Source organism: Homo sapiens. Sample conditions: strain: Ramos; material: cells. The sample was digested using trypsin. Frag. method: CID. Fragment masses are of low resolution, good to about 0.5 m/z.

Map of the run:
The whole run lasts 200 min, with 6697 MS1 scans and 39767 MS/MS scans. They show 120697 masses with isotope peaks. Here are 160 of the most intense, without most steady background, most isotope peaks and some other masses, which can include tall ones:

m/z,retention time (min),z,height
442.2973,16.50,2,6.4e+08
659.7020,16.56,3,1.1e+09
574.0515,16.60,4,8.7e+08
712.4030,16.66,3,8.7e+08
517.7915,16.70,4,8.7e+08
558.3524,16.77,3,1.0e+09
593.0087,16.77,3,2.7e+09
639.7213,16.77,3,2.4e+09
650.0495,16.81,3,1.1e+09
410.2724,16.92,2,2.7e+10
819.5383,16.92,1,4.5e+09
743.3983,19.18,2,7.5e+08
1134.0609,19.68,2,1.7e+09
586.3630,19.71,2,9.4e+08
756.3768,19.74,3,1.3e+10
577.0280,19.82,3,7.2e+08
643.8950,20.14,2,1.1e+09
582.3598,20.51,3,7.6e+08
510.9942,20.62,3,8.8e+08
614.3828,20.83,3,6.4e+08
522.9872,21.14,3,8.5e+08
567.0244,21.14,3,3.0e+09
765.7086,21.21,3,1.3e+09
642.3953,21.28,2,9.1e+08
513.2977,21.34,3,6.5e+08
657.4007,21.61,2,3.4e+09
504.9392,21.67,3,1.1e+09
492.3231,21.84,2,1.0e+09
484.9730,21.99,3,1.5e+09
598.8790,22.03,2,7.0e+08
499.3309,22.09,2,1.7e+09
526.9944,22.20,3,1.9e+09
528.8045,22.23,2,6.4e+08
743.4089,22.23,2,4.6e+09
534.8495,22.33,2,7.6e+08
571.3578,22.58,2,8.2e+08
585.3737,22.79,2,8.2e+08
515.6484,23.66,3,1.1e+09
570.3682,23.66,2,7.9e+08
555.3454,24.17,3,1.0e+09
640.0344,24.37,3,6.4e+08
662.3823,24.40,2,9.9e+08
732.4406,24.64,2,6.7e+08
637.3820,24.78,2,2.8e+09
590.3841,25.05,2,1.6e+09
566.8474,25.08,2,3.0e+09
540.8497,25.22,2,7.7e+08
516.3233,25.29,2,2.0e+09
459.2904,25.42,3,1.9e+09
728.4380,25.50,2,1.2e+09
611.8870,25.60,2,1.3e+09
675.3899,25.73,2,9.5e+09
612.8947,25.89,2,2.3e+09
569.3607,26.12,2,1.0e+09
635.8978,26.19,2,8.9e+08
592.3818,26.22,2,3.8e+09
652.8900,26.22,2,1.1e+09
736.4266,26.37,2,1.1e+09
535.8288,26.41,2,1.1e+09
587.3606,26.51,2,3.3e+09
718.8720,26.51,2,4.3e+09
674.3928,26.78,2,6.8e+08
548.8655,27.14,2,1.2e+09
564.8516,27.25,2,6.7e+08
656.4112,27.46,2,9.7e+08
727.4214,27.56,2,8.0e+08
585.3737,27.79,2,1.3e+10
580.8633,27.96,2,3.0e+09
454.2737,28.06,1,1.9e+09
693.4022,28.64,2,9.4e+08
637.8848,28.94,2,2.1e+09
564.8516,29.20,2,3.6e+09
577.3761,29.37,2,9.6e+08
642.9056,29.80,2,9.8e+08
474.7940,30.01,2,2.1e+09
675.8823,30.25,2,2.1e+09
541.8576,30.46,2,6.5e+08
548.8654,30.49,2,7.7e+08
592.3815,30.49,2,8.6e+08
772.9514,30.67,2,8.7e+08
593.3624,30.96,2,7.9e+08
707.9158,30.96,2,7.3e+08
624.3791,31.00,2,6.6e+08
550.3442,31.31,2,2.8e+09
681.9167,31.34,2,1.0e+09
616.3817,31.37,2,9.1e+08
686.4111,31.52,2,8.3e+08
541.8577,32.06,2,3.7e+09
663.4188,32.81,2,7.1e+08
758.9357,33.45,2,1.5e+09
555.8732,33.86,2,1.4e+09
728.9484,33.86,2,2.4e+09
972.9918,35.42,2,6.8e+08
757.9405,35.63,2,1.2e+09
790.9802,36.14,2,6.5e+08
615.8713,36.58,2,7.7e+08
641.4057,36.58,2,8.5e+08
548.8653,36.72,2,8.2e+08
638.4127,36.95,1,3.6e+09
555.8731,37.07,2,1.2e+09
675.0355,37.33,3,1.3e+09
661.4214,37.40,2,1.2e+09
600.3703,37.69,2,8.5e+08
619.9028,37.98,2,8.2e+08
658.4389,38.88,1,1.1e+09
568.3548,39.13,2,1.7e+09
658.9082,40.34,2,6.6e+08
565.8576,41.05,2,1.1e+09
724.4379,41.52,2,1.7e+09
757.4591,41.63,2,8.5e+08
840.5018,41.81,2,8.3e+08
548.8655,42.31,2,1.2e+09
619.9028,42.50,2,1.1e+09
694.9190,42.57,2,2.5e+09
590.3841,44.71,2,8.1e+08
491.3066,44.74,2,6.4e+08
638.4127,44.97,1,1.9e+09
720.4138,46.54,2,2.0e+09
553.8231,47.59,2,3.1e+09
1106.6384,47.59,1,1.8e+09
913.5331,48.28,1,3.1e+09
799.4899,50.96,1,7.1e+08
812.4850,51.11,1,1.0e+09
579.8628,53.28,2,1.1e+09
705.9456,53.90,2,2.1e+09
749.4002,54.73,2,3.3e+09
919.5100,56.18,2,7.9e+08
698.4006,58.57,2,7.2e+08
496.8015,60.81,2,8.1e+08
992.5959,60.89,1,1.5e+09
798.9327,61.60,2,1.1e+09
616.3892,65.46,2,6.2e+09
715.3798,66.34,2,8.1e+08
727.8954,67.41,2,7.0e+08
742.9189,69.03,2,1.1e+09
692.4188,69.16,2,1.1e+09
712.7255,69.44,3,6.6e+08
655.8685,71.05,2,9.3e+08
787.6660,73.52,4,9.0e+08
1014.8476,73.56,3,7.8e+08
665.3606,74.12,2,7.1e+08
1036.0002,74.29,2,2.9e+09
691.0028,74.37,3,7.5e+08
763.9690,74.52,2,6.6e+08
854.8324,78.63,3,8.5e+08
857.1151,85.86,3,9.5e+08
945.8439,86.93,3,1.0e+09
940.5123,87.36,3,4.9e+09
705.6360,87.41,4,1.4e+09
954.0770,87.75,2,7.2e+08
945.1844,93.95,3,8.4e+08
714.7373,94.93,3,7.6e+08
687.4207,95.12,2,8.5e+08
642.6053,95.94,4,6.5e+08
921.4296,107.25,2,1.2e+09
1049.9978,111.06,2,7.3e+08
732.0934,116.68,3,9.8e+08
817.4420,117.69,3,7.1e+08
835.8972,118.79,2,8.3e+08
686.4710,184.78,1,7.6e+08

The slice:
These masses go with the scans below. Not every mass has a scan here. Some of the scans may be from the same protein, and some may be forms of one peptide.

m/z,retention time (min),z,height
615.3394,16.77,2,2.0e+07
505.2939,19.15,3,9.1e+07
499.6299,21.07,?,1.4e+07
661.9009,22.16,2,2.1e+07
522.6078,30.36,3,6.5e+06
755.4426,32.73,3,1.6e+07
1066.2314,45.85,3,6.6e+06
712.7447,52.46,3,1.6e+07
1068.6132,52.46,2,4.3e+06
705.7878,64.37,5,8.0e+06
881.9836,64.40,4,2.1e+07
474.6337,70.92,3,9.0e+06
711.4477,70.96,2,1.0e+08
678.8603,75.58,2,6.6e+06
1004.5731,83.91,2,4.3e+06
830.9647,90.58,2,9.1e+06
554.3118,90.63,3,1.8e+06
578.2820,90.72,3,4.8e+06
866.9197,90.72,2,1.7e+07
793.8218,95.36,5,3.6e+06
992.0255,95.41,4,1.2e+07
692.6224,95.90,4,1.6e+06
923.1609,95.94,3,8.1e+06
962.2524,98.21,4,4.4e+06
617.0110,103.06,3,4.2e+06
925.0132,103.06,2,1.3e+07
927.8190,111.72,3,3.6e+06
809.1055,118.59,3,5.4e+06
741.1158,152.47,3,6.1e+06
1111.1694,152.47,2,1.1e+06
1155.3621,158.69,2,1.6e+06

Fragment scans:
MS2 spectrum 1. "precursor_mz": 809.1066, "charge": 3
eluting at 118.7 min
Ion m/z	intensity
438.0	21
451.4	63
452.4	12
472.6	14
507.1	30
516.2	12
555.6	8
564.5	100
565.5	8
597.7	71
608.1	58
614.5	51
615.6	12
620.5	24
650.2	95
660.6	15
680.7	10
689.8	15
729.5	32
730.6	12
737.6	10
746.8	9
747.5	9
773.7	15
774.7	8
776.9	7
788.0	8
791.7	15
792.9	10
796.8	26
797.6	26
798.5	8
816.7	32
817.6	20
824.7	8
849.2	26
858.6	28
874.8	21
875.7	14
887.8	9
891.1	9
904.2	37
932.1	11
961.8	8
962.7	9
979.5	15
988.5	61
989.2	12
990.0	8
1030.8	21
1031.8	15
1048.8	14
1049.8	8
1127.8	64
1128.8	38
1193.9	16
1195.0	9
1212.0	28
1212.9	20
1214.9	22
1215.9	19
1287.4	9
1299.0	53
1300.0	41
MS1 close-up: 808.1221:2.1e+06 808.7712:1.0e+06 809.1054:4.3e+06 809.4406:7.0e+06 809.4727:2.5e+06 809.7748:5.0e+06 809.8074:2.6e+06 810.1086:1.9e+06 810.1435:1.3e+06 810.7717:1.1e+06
Proposed peptides:
  (+304.21)-LLELTSSYSPDVSDYK(+304.21): very strong, 99%
Source protein: Coilin (COIL, P38432)
Interpreted peaks:
y1 451.4
y1 M+1 452.4
y7-H2O(2+) 555.6
y7(2+) 564.5
b8-H2O(2+) 597.7
y8(2+) 608.1
y2 614.5
y2 M+1 615.6
b9(2+) 650.2
b3 660.6
y9(2+) or b10-H2O(2+) 689.8
y3 729.5
y3 M+1 730.6
b4 773.7
b4 M+1 774.7
y11(2+) 776.9
b12-H2O(2+) 796.8
y4 816.7
y4 M+1 817.6
b13(2+) 849.2
b5 874.8
b5 M+1 875.7
b6 961.8
b15(2+) 988.5
y6 or b7-H2O 1030.8
b7 1048.8
b7 M+1 1049.8
y7 1127.8
y7 M+1 1128.8
b8-H2O 1193.9
b8-H2O M+1 1195.0
b8 1212.0
b8 M+1 1212.9
y8 1214.9
y8 M+1 1215.9
b9 1299.0
b9 M+1 1300.0

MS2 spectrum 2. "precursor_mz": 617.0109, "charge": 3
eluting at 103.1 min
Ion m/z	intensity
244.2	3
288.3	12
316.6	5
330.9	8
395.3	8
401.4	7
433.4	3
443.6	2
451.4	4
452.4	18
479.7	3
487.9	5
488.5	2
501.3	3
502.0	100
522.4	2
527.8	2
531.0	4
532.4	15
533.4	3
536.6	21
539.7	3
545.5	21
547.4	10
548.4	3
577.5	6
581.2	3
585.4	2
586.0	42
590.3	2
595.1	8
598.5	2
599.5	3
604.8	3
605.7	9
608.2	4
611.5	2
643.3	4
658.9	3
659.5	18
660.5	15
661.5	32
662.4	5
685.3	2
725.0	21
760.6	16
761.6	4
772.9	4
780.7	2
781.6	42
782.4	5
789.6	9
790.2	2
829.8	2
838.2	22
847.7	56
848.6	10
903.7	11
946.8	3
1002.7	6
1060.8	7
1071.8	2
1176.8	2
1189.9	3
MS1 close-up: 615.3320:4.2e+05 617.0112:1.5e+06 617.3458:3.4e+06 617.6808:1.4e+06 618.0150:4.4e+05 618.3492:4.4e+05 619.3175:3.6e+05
Proposed peptides:
  (+304.21)-QNIENVSVEMLLR: very strong, 99%
Source protein: F-BAR domain only protein 1 (FCHO1, O14526)
Interpreted peaks:
y2 288.3
b4(2+) 395.3
y3 401.4
b1 433.4
b5(2+) 452.4
b6(2+) 502.0
y9(2+) 531.0
y4 532.4
y4 M+1 533.4
b7-H2O(2+) 536.6
b7(2+) 545.5
b2 547.4
b2 M+1 548.4
b8-H2O(2+) 586.0
b8(2+) 595.1
b9(2+) 659.5
y5 661.5
y5 M+1 662.4
b10(2+) 725.0
y6 760.6
b11(2+) 781.6
b4 789.6
b12(2+) 838.2
y7 847.7
y7 M+1 848.6
b5 903.7
y8 946.8
b6 1002.7
y9 1060.8
y10 1189.9

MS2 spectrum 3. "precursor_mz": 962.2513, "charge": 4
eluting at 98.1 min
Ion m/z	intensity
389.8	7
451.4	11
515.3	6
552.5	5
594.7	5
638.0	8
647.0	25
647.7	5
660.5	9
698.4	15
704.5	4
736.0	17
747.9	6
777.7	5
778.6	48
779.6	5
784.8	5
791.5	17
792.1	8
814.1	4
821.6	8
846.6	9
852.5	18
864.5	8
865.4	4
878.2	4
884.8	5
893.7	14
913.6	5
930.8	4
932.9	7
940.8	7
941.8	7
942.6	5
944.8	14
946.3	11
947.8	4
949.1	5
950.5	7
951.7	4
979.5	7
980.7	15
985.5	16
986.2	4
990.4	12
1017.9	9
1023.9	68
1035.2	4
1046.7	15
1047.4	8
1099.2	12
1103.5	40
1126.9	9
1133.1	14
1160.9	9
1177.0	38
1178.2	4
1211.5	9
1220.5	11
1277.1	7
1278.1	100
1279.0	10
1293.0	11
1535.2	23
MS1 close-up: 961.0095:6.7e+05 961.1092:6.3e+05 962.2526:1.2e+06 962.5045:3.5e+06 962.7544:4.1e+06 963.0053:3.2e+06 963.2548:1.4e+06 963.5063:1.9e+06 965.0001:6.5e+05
Proposed peptides:
  (+304.21)-LVHTTAIEHFQPNADLLFSDPSQSDPETK(+304.21): very strong, 99%
Source protein: F-BAR domain only protein 1 (FCHO1, O14526)
Interpreted peaks:
y4(2+) 389.8
y1 451.4
y2 552.5
y9(2+) 647.0
b15(3+) 660.5
b16(3+) 698.4
y10(2+) 704.5
b17(3+) 736.0
y11(2+) 747.9
y4 778.6
y4 M+1 779.6
b11(2+) 791.5
y12(2+) 821.6
b20(3+) 852.5
y13(2+) 878.2
y5 893.7
b14(2+) 932.9
y6 980.7
b24(3+) 985.5
b15(2+) 990.4
b25(3+) 1023.9
b16(2+) 1046.7
b27(3+) 1099.2
b17(2+) 1103.5
b28(3+) or y18(2+) 1133.1
b18(2+) 1177.0
b19-H2O(2+) 1211.5
b19(2+) 1220.5
b20(2+) 1278.1
y9 1293.0
b25(2+) 1535.2

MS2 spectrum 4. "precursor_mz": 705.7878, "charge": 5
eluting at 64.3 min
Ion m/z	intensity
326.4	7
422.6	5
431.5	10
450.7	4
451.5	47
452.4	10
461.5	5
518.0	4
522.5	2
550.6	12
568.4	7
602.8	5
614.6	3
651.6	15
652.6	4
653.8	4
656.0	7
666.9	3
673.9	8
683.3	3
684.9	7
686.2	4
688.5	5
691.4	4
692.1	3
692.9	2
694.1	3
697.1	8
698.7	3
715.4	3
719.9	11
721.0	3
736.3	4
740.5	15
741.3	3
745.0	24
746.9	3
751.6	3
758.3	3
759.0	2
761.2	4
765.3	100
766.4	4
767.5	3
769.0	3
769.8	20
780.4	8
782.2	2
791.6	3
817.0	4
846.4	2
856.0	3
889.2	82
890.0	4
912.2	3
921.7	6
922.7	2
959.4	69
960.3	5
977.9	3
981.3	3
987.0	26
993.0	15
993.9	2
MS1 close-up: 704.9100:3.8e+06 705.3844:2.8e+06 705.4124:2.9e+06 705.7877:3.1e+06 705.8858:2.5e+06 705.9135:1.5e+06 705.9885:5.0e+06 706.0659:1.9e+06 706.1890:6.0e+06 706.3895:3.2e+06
Proposed peptides:
  (+304.21)-SEAEEAITSFNGHK(+304.21)PPGSSEPITVK(+304.21): strong, 90%
Source protein: ELAV-like protein 1 (ELAVL1, Q15717)
Interpreted peaks:
y5(2+) 431.5
y1 451.5
y1 M+1 452.4
y2 550.6
y3 651.6
y3 M+1 652.6
y15(3+) 719.9
b20(3+) 889.2
b6 921.7
b6 M+1 922.7
b23(3+) or y13(2+) 993.0

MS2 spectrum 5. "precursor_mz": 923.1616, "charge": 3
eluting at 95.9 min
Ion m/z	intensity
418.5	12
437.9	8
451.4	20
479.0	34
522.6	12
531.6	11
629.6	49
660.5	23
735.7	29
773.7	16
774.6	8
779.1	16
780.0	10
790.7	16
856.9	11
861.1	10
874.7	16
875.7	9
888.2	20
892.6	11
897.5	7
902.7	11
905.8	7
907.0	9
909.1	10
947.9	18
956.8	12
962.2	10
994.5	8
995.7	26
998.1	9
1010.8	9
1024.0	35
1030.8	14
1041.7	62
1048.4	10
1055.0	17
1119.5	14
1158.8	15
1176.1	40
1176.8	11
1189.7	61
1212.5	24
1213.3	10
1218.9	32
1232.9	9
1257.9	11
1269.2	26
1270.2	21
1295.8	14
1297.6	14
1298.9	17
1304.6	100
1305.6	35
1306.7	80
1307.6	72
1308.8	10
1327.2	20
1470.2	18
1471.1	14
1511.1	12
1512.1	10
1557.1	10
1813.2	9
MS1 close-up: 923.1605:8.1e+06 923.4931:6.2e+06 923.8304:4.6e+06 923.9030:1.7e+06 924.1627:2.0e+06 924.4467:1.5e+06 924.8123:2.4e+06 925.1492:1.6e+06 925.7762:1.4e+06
Compared with scan 1, the neutral mass is about 342.16 Da heavier. Recurring here: scan 1's b3, b4, b5 and b9. Moved by the same mass, divided by the ion's charge: that scan's y2 to 956.8 (y5 here), y4 to 1158.8 (y7 here), y7(2+) to 735.7 (y10(2+) here), y8 to 1557.1 (y11 here), y8(2+) to 779.1 (y11(2+) here).
Proposed peptides:
  (+304.21)-LLELTSSYSPDVSDYK(+304.21)EGR: very strong, 99%
Source protein: Coilin (COIL, P38432)
Interpreted peaks:
b1 418.5
b5(2+) 437.9
y5(2+) 479.0
b2 531.6
y8(2+) 629.6
b3 660.5
y10(2+) 735.7
b4 773.7
b4 M+1 774.6
y11(2+) 779.1
b5 874.7
b5 M+1 875.7
b14-H2O(2+) 897.5
y14(2+) 947.9
y5 956.8
y15(2+) 998.1
b7-H2O 1030.8
y16(2+) 1055.0
y17(2+) 1119.5
y7 1158.8
y8 1257.9
b18(2+) 1297.6
b9 1298.9
b11 1511.1
b11 M+1 1512.1
y11 1557.1

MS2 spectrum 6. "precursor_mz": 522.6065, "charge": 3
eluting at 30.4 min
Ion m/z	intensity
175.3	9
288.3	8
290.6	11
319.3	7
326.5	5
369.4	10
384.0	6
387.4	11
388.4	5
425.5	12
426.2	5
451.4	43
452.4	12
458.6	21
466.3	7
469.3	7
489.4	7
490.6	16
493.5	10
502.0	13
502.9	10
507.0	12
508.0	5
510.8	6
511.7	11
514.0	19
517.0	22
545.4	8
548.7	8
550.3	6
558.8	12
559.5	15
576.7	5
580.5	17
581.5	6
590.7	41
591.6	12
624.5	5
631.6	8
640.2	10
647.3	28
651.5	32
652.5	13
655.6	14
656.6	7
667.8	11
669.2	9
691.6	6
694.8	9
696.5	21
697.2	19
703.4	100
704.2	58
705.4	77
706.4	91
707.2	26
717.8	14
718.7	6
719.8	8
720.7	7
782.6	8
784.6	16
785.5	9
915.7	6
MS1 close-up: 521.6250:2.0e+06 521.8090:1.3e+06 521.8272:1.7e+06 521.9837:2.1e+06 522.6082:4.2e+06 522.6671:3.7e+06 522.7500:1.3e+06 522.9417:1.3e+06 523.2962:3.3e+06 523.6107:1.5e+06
Proposed peptides:
  (+304.21)-FQAMEETHLR: very strong, 99%
Source protein: F-BAR domain only protein 1 (FCHO1, O14526)
Interpreted peaks:
y1 175.3
y2 288.3
y5-H2O(2+) 319.3
y6-H2O(2+) 384.0
y3 425.5
y7(2+) 458.6
prec-H2O(3+) 517.0
b2 580.5
b2 M+1 581.5
b8(2+) 640.2
b3 651.5
b3 M+1 652.5
y5 655.6
y5 M+1 656.6
b9(2+) 696.5
b4 782.6
y6 784.6
y6 M+1 785.5
y7 915.7

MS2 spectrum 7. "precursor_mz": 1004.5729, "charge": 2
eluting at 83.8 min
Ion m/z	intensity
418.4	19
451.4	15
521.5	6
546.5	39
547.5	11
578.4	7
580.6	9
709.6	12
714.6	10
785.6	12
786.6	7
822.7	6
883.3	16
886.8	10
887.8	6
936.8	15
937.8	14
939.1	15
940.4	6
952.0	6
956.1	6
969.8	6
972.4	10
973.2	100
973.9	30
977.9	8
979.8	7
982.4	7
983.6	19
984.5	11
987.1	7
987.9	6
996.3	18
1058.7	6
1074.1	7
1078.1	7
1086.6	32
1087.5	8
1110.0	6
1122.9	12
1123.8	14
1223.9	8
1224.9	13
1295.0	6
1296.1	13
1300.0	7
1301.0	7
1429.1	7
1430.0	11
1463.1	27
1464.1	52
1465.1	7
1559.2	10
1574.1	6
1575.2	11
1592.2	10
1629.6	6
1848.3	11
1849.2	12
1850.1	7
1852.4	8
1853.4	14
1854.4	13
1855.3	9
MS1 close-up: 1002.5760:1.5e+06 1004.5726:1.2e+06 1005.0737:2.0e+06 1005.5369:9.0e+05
Proposed peptides:
  (+304.21)-LQPAATWNLEEK(+304.21): very strong, 99%
Source protein: F-BAR domain only protein 1 (FCHO1, O14526)
Interpreted peaks:
b1 418.4
y1 451.4
b2 546.5
b2 M+1 547.5
y2 580.6
y3 709.6
b4 714.6
b5 785.6
b5 M+1 786.6
y4 822.7
b6 886.8
b6 M+1 887.8
y5 936.8
y6 1122.9
y7 1223.9
y8 1295.0
b9 1300.0
b9 M+1 1301.0
b10 1429.1
y10 1463.1
y11-NH3 1574.1

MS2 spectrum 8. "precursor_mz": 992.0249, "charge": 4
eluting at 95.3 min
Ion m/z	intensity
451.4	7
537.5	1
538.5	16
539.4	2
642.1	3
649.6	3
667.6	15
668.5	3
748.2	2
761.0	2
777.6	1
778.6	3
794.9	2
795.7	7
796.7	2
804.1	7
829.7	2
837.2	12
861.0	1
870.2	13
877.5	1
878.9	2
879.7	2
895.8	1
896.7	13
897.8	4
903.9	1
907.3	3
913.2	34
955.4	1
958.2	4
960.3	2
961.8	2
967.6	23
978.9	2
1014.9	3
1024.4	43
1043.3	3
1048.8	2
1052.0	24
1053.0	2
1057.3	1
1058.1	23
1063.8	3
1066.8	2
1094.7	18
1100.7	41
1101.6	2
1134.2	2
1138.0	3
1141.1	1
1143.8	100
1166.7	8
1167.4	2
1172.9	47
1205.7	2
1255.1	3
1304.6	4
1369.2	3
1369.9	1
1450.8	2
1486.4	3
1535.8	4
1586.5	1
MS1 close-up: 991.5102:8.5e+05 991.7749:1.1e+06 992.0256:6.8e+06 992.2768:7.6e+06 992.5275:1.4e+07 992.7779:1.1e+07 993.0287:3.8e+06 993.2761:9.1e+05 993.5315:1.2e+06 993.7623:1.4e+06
Proposed peptides:
  (+304.21)-EPGK(+304.21)FDLVYHNENGAEVVEYAVTQESK(+304.21): very strong, 99%
Source protein: Coilin (COIL, P38432)
Interpreted peaks:
y1 451.4
y2 538.5
y2 M+1 539.4
b6(2+) 642.1
y3-H2O 649.6
y3 667.6
y3 M+1 668.5
b8(2+) 748.2
y4-NH3 778.6
y4 795.7
y4 M+1 796.7
b17(3+) 837.2
y13-H2O(2+) or b18(3+) 870.2
y5 896.7
y5 M+1 897.8
b19(3+) 913.2
b20(3+) 967.6
b22(3+) 1024.4
b23-H2O(3+) or b23-NH3(3+) 1052.0
y7 1066.8

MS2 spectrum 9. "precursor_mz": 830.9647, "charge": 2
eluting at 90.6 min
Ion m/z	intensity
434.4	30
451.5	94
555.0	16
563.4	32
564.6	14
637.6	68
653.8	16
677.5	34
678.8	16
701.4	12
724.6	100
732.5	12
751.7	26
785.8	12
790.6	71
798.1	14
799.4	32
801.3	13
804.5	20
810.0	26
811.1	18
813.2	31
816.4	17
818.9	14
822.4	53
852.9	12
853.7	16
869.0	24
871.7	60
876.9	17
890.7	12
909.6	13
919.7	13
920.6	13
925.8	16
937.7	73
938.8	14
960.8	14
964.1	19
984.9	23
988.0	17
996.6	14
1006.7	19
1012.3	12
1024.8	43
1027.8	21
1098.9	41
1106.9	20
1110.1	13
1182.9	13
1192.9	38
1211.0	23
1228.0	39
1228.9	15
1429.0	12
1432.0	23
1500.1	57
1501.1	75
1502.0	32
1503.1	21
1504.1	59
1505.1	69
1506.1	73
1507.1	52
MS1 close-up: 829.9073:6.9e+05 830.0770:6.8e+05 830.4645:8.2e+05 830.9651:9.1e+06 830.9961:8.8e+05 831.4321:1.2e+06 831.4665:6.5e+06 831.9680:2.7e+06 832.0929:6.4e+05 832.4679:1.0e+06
Proposed peptides:
  (+304.21)-EENLFSWK(+304.21): very strong, 99%
Source protein: Coilin (COIL, P38432)
Interpreted peaks:
b1 434.4
y1 451.5
b2 563.4
b2 M+1 564.6
y2 637.6
b3 677.5
y3 724.6
b4 790.6
prec-H2O(2+) 822.4
y4-H2O 853.7
y4 871.7
b5-H2O 919.7
b5-NH3 920.6
b5 937.7
b5 M+1 938.8
y5 984.9
b6-H2O 1006.7
b6 1024.8
y6 1098.9
y7 1228.0
y7 M+1 1228.9

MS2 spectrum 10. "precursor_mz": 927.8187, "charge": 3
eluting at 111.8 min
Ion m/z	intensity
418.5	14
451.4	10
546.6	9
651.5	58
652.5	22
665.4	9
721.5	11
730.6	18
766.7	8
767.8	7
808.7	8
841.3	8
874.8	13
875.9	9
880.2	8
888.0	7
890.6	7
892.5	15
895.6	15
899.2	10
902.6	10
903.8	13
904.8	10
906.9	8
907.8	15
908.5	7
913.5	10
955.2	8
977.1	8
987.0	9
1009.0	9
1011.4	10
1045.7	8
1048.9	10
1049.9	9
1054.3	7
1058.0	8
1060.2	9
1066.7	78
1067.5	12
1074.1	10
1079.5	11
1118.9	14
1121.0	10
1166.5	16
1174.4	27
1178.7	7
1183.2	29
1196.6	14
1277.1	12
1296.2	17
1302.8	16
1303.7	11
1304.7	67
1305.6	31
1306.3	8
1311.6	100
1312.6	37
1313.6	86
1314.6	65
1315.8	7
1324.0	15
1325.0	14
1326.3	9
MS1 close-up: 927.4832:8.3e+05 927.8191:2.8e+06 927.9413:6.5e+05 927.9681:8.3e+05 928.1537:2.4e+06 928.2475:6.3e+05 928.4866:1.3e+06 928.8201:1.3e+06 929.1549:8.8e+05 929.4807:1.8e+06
Proposed peptides:
  (+304.21)-IQNTLGNYDEMK(+304.21)DFLTDR: very strong, 99%
Source protein: AF4/FMR2 family member 3 (AFF3, P51826)
Interpreted peaks:
b1 418.5
b2 546.6
y5 651.5
y5 M+1 652.5
y6 766.7
b5 874.8
b5 M+1 875.9
b12(2+) 1009.0
y14(2+) 1011.4
b7 1045.7
y16(2+) 1118.9
b15(2+) 1196.6
b9 1324.0
b9 M+1 1325.0

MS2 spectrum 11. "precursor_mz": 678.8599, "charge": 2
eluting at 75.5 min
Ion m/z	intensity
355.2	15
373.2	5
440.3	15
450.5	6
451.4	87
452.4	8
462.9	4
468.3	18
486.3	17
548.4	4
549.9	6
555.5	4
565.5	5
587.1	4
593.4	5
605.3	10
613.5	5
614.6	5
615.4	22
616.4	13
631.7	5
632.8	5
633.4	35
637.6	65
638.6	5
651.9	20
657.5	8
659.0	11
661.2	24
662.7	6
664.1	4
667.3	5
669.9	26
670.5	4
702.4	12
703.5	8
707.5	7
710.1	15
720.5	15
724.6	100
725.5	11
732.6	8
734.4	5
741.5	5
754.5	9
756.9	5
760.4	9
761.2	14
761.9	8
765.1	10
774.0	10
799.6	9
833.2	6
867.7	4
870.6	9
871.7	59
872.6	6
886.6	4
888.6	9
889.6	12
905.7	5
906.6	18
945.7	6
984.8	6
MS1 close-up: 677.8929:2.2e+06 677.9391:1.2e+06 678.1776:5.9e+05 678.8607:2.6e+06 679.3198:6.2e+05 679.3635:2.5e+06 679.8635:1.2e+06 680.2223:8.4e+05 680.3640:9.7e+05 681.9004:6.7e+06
Relative to scan 9, the neutral mass is about 304.21 Da lighter. Recurring here: scan 9's y1, y2, y3, y4 and y5. Moved by the same mass: that scan's b3 to 373.2, b4 to 486.3, b5 to 633.4, b6 to 720.5.
Proposed peptides:
  EENLFSWK(+304.21): very strong, 99%
Source protein: Coilin (COIL, P38432)
Interpreted peaks:
b3-H2O 355.2
b3 373.2
y1 451.4
y1 M+1 452.4
b4-H2O 468.3
b4 486.3
b5-H2O 615.4
b5 633.4
y2 637.6
y2 M+1 638.6
prec-H2O(2+) 669.9
b6-H2O 702.4
y3-NH3 707.5
b6 720.5
y3 724.6
y3 M+1 725.5
y4 871.7
y4 M+1 872.6
b7-H2O 888.6
b7-NH3 889.6
b7 906.6
y5 984.8

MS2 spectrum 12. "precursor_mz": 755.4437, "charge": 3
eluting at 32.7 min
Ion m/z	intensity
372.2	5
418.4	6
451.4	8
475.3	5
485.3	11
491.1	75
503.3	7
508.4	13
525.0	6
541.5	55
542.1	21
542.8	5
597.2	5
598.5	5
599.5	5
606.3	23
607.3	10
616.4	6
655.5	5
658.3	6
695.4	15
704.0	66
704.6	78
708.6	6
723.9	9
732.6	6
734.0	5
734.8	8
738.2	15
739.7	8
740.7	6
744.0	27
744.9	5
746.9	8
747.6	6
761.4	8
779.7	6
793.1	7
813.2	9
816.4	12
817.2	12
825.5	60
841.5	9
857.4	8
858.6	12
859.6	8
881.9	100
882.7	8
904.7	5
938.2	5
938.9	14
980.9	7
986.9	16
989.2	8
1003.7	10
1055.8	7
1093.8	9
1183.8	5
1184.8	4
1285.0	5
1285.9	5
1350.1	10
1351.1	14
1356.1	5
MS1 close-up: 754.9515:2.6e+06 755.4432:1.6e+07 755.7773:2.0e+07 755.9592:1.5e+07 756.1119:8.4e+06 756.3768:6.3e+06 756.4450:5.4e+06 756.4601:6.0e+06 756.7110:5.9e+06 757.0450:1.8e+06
Proposed peptides:
  NSSTIIQNPVETPK(+304.21)K(+304.21): very strong, 99%
Source protein: Coilin (COIL, P38432)
Interpreted peaks:
b4-H2O 372.2
y1 451.4
b5-H2O 485.3
y3(2+) 491.1
b5 503.3
y4(2+) 541.5
b6 616.4
y6(2+) 655.5
y7(2+) 704.0
y8(2+) 761.4
y9(2+) 825.5
b8 858.6
b8 M+1 859.6
y10(2+) 881.9
y11(2+) 938.2

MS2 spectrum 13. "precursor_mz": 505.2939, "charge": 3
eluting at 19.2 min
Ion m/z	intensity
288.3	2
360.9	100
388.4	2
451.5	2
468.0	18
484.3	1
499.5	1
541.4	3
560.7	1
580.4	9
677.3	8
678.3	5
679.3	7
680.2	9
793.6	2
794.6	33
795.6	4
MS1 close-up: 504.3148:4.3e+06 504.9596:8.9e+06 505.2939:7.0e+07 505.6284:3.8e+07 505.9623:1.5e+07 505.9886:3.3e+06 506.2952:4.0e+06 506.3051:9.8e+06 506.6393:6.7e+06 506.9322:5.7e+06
Proposed peptides:
  (+304.21)-C(+57.02)DVDIRK(+304.21): moderate, 75%
Source protein: Actin, cytoplasmic 2 (ACTG1, P63261) (or a close relative), if the peptide is right
Interpreted peaks:
y3(2+) 360.9
y1 451.5
y5(2+) 468.0
b2 580.4
b3 679.3
b4 794.6
b4 M+1 795.6

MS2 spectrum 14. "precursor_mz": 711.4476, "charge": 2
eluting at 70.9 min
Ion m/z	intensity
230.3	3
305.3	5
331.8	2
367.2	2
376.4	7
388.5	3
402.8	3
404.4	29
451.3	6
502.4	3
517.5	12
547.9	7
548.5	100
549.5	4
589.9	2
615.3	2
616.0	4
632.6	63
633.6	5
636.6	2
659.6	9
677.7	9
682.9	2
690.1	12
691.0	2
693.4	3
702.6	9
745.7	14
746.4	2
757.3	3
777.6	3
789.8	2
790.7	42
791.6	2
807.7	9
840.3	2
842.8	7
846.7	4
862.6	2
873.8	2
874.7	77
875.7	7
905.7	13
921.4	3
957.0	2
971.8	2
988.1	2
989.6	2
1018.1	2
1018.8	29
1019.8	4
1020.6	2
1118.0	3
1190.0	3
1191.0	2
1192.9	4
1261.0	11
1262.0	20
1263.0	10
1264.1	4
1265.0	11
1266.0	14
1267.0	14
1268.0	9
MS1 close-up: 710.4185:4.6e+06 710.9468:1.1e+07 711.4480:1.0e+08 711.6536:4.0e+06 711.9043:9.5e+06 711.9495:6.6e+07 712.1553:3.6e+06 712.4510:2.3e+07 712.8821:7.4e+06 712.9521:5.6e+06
Proposed peptides:
  (+304.21)-VLDLEPK(+304.21): very strong, 99%
Source protein: Coilin (COIL, P38432)
Interpreted peaks:
a1 376.4
b1 404.4
b2 517.5
y2 548.5
y2 M+1 549.5
b3 632.6
b3 M+1 633.6
y3-H2O 659.6
y3 677.7
prec-H2O(2+) 702.6
b4 745.7
y4 790.7
y4 M+1 791.6
a5 846.7
b5 874.7
b5 M+1 875.7
y5 905.7
b6 971.8
y6 1018.8
y6 M+1 1019.8

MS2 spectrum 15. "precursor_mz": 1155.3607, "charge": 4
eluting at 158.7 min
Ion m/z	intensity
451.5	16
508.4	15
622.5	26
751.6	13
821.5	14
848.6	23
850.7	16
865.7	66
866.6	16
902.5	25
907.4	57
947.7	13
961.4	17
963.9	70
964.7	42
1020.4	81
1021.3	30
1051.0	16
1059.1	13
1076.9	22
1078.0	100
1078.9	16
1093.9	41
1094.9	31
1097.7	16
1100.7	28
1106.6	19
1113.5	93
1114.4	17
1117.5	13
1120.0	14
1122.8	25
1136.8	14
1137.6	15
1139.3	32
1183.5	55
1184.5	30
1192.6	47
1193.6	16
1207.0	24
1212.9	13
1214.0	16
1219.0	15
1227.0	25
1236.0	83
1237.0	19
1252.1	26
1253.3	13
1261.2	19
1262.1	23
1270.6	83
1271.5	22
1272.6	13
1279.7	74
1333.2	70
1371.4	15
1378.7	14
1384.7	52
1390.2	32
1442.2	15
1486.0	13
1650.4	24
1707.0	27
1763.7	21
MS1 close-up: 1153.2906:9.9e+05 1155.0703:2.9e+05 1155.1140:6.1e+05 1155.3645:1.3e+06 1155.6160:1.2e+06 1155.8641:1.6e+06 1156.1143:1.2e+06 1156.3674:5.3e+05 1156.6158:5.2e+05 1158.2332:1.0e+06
Proposed peptides:
  (+304.21)-QTPAQYLAQHEQLLLDASASSPIDSSELLLEVNENGK(+304.21) as its M+1 isotope: strong, 90%
Source protein: Protein CBFA2T3 (CBFA2T3, O75081)
Interpreted peaks:
y1 451.5
y2 508.4
y3 622.5
y4 751.6
y5-NH3 848.6
b12(2+) 850.7
y5 865.7
y5 M+1 866.6
b13(2+) 907.4
y6-NH3 947.7
b14(2+) 963.9
b15(2+) 1020.4
b16(2+) 1078.0
y7 1093.9
y7 M+1 1094.9
b7 1106.6
b17(2+) 1113.5
b19-H2O(2+) 1183.5
b19(2+) 1192.6
y8 1207.0
b20-H2O(2+) 1227.0
b20(2+) 1236.0
b21-H2O(2+) 1270.6
b23(2+) 1384.7
b24(2+) 1442.2

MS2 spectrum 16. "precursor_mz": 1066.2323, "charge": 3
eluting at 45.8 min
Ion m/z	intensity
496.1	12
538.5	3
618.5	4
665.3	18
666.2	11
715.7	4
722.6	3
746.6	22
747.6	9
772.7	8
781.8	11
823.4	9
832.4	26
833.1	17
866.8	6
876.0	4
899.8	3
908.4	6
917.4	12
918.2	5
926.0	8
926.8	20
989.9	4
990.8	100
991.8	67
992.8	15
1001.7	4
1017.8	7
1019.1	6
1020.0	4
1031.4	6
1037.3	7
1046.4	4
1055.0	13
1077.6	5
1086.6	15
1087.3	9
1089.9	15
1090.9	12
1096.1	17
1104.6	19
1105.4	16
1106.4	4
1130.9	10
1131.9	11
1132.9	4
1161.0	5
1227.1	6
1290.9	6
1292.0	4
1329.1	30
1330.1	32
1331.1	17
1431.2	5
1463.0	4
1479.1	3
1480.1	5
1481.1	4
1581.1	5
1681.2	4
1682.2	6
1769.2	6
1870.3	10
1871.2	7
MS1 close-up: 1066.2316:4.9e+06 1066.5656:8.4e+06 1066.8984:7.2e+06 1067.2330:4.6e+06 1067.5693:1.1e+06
Proposed peptides:
  (+304.21)-AQNQPSSIC(+57.02)STTTSTPAAVPVQQSK(+304.21): very strong, 99%
Source protein: AF4/FMR2 family member 3 (AFF3, P51826)
Interpreted peaks:
y6(2+) 496.1
y2 538.5
b3 618.5
y10(2+) 665.3
y11(2+) 715.7
b4 746.6
b4 M+1 747.6
b12-H2O(2+) 781.8
b13-H2O(2+) 832.4
y6 990.8
y6 M+1 991.8
b7 1017.8
b17(2+) 1019.1
y7 1089.9
b8 1130.9
y8 1161.0
b9 1290.9
b9 M+1 1292.0
y10 1329.1
b23(2+) 1330.1

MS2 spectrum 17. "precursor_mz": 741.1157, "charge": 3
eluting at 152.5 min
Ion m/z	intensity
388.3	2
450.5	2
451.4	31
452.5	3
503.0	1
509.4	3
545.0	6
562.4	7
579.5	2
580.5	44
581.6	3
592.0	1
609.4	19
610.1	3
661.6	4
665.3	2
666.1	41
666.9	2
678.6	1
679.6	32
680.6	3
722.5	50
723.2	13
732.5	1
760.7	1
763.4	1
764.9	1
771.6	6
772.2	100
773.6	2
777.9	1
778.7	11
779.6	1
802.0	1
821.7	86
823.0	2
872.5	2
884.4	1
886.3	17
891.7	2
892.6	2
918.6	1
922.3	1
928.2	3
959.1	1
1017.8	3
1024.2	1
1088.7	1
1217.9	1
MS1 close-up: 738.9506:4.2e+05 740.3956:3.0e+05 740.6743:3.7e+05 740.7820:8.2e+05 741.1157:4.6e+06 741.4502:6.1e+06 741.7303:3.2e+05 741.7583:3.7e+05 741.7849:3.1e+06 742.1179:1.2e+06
Proposed peptides:
  (+304.21)-SILNADVAELLVVEK(+304.21): very strong, 99%
Source protein: Dimethyladenosine transferase 1, mitochondrial (TFB1M, Q8WVM0)
Interpreted peaks:
y1 451.4
y1 M+1 452.5
b7(2+) 509.4
b8(2+) 545.0
y2-H2O 562.4
y2 580.5
y2 M+1 581.6
b9(2+) 609.4
y3-H2O 661.6
b10(2+) 666.1
y3 679.6
y3 M+1 680.6
b11(2+) 722.5
b12(2+) 772.2
y4 778.7
y4 M+1 779.6
b13(2+) 821.7
b14(2+) 886.3
y5 891.7
b7 1017.8

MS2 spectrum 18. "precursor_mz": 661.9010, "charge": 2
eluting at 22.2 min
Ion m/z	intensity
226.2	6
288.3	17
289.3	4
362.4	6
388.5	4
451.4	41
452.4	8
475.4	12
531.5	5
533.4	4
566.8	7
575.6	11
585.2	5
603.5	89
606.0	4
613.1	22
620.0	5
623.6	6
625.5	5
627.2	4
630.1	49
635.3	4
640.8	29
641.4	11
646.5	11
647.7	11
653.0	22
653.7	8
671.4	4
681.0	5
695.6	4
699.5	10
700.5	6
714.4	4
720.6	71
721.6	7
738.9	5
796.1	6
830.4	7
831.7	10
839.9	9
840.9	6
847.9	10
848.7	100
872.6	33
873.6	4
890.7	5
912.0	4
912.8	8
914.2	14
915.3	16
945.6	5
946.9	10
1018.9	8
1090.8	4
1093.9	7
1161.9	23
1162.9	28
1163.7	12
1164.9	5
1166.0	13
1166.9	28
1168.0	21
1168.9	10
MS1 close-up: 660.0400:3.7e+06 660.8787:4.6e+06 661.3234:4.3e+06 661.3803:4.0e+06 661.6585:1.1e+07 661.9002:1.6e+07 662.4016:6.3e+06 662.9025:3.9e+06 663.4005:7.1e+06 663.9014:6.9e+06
Proposed peptides:
  (+304.21)-GLQPGDK(+304.21): very strong, 99%
Source protein: Ubinuclein-1 (UBN1, Q9NPG3)
Interpreted peaks:
b1 362.4
y1 451.4
y1 M+1 452.4
b2 475.4
a3 575.6
b3 603.5
y3 623.6
prec-H2O(2+) 653.0
b4 700.5
y4 720.6
y4 M+1 721.6
y5 848.7
b6 872.6
b6 M+1 873.6

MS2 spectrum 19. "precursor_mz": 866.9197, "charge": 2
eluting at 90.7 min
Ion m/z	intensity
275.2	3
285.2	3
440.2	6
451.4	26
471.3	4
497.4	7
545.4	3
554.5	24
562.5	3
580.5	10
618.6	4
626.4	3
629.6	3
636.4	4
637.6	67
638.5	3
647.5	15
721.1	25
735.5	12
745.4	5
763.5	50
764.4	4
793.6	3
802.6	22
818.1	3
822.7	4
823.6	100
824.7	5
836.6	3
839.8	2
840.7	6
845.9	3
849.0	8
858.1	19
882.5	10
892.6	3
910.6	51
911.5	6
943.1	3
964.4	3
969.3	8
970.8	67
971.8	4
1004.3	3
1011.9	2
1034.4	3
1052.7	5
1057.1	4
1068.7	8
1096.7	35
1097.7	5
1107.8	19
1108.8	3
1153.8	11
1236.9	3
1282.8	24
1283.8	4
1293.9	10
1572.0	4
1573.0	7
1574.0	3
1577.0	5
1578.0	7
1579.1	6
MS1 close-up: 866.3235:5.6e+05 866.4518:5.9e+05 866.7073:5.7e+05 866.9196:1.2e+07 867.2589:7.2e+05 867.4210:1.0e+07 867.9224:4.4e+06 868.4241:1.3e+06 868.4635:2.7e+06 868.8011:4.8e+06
Proposed peptides:
  (+42.01)-SYFGEHFWGEK(+304.21): very strong, 99%
Source protein: F-BAR domain only protein 1 (FCHO1, O14526)
Interpreted peaks:
b3 440.2
y1 451.4
b4 497.4
y6(2+) 554.5
y2-H2O 562.5
y2 580.5
b5 626.4
y3 637.6
y3 M+1 638.5
y8(2+) 647.5
y9(2+) 721.1
a6 735.5
b6-H2O 745.4
b6 763.5
b6 M+1 764.4
y10-H2O(2+) 793.6
y10(2+) 802.6
y4 823.6
y4 M+1 824.7
prec-H2O(2+) 858.1
a7 882.5
b7-H2O 892.6
b7 910.6
b7 M+1 911.5
y5 970.8
y5 M+1 971.8
a8 1068.7
b8 1096.7
b8 M+1 1097.7
y6 1107.8
y6 M+1 1108.8
b9 1153.8
y7 1236.9
b10 1282.8
b10 M+1 1283.8
y8 1293.9

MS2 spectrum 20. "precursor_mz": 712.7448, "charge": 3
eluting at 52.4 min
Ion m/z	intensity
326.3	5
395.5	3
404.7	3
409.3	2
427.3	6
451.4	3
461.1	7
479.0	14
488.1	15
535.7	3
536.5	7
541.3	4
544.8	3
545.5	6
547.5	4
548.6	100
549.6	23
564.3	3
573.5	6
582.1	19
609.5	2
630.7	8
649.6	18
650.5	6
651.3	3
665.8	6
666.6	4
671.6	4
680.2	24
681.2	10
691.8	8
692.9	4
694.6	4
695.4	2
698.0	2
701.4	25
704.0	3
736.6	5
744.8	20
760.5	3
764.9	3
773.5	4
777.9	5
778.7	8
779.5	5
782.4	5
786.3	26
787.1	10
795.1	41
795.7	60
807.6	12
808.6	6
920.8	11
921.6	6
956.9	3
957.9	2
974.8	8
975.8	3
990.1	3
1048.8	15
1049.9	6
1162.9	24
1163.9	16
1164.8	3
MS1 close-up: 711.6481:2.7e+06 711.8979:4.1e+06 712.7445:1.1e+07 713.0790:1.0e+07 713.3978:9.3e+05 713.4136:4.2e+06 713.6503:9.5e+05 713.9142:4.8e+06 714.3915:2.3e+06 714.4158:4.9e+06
Proposed peptides:
  (+304.21)-NSSTIIQNPVETPK(+304.21): very strong, 99%
Source protein: Coilin (COIL, P38432)
Interpreted peaks:
y6(2+) 488.1
y2 548.6
y2 M+1 549.6
b8(2+) 582.1
b9(2+) 630.7
y3 649.6
y3 M+1 650.5
b10(2+) 680.2
b4 694.6
b4 M+1 695.4
b11(2+) 744.8
y4 778.7
b12-H2O(2+) 786.3
b12(2+) 795.1
b5 807.6
b5 M+1 808.6
b6 920.8
b6 M+1 921.6
y6-H2O 956.9
y6 974.8
y6 M+1 975.8
b7 1048.8
b7 M+1 1049.9
b8 1162.9
b8 M+1 1163.9

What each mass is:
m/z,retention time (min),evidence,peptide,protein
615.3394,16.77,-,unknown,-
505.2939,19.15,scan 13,(+304.21)-C(+57.02)DVDIRK(+304.21) (uncertain),"ACTG1 (or a close relative), if the peptide is right"
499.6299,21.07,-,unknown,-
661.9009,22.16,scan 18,(+304.21)-GLQPGDK(+304.21),UBN1
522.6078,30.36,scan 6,(+304.21)-FQAMEETHLR,FCHO1
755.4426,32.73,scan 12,NSSTIIQNPVETPK(+304.21)K(+304.21),COIL
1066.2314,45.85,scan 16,(+304.21)-AQNQPSSIC(+57.02)STTTSTPAAVPVQQSK(+304.21),AFF3
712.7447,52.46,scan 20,(+304.21)-NSSTIIQNPVETPK(+304.21),COIL
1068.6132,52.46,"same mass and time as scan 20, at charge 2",(+304.21)-NSSTIIQNPVETPK(+304.21),COIL
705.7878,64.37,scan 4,(+304.21)-SEAEEAITSFNGHK(+304.21)PPGSSEPITVK(+304.21),ELAVL1
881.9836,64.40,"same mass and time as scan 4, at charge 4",(+304.21)-SEAEEAITSFNGHK(+304.21)PPGSSEPITVK(+304.21),ELAVL1
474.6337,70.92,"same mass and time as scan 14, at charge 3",(+304.21)-VLDLEPK(+304.21),COIL
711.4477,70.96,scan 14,(+304.21)-VLDLEPK(+304.21),COIL
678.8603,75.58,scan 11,EENLFSWK(+304.21),COIL
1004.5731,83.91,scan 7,(+304.21)-LQPAATWNLEEK(+304.21),FCHO1
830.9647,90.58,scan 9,(+304.21)-EENLFSWK(+304.21),COIL
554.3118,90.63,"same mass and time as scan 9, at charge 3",(+304.21)-EENLFSWK(+304.21),COIL
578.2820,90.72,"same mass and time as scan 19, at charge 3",(+42.01)-SYFGEHFWGEK(+304.21),FCHO1
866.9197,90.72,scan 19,(+42.01)-SYFGEHFWGEK(+304.21),FCHO1
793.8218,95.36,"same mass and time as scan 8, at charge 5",(+304.21)-EPGK(+304.21)FDLVYHNENGAEVVEYAVTQESK(+304.21),COIL
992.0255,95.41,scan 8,(+304.21)-EPGK(+304.21)FDLVYHNENGAEVVEYAVTQESK(+304.21),COIL
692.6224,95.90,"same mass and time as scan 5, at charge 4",(+304.21)-LLELTSSYSPDVSDYK(+304.21)EGR,COIL
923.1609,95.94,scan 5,(+304.21)-LLELTSSYSPDVSDYK(+304.21)EGR,COIL
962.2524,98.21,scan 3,(+304.21)-LVHTTAIEHFQPNADLLFSDPSQSDPETK(+304.21),FCHO1
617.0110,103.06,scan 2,(+304.21)-QNIENVSVEMLLR,FCHO1
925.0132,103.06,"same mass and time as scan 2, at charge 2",(+304.21)-QNIENVSVEMLLR,FCHO1
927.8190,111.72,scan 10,(+304.21)-IQNTLGNYDEMK(+304.21)DFLTDR,AFF3
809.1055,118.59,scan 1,(+304.21)-LLELTSSYSPDVSDYK(+304.21),COIL
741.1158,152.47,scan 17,(+304.21)-SILNADVAELLVVEK(+304.21),TFB1M
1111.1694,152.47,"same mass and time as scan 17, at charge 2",(+304.21)-SILNADVAELLVVEK(+304.21),TFB1M
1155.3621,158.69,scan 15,(+304.21)-QTPAQYLAQHEQLLLDASASSPIDSSELLLEVNENGK(+304.21) as its M+1 isotope,CBFA2T3

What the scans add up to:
- Scans 1, 5, 8, 9, 11, 12, 14 and 20: 7 peptides of Coilin (COIL, P38432). These scans cover residues 145-151, 398-405, 445-459, 481-499 and 523-549 of its 576 residues.
- Scans 2, 3, 6, 7 and 19: 5 peptides of F-BAR domain only protein 1 (FCHO1, O14526). These scans cover residues 2-12, 200-209, 238-250, 680-708 and 803-814 of its 889 residues.
- Scans 10 and 16: 2 peptides of AF4/FMR2 family member 3 (AFF3, P51826). These scans cover residues 69-86 and 118-142 of its 1226 residues.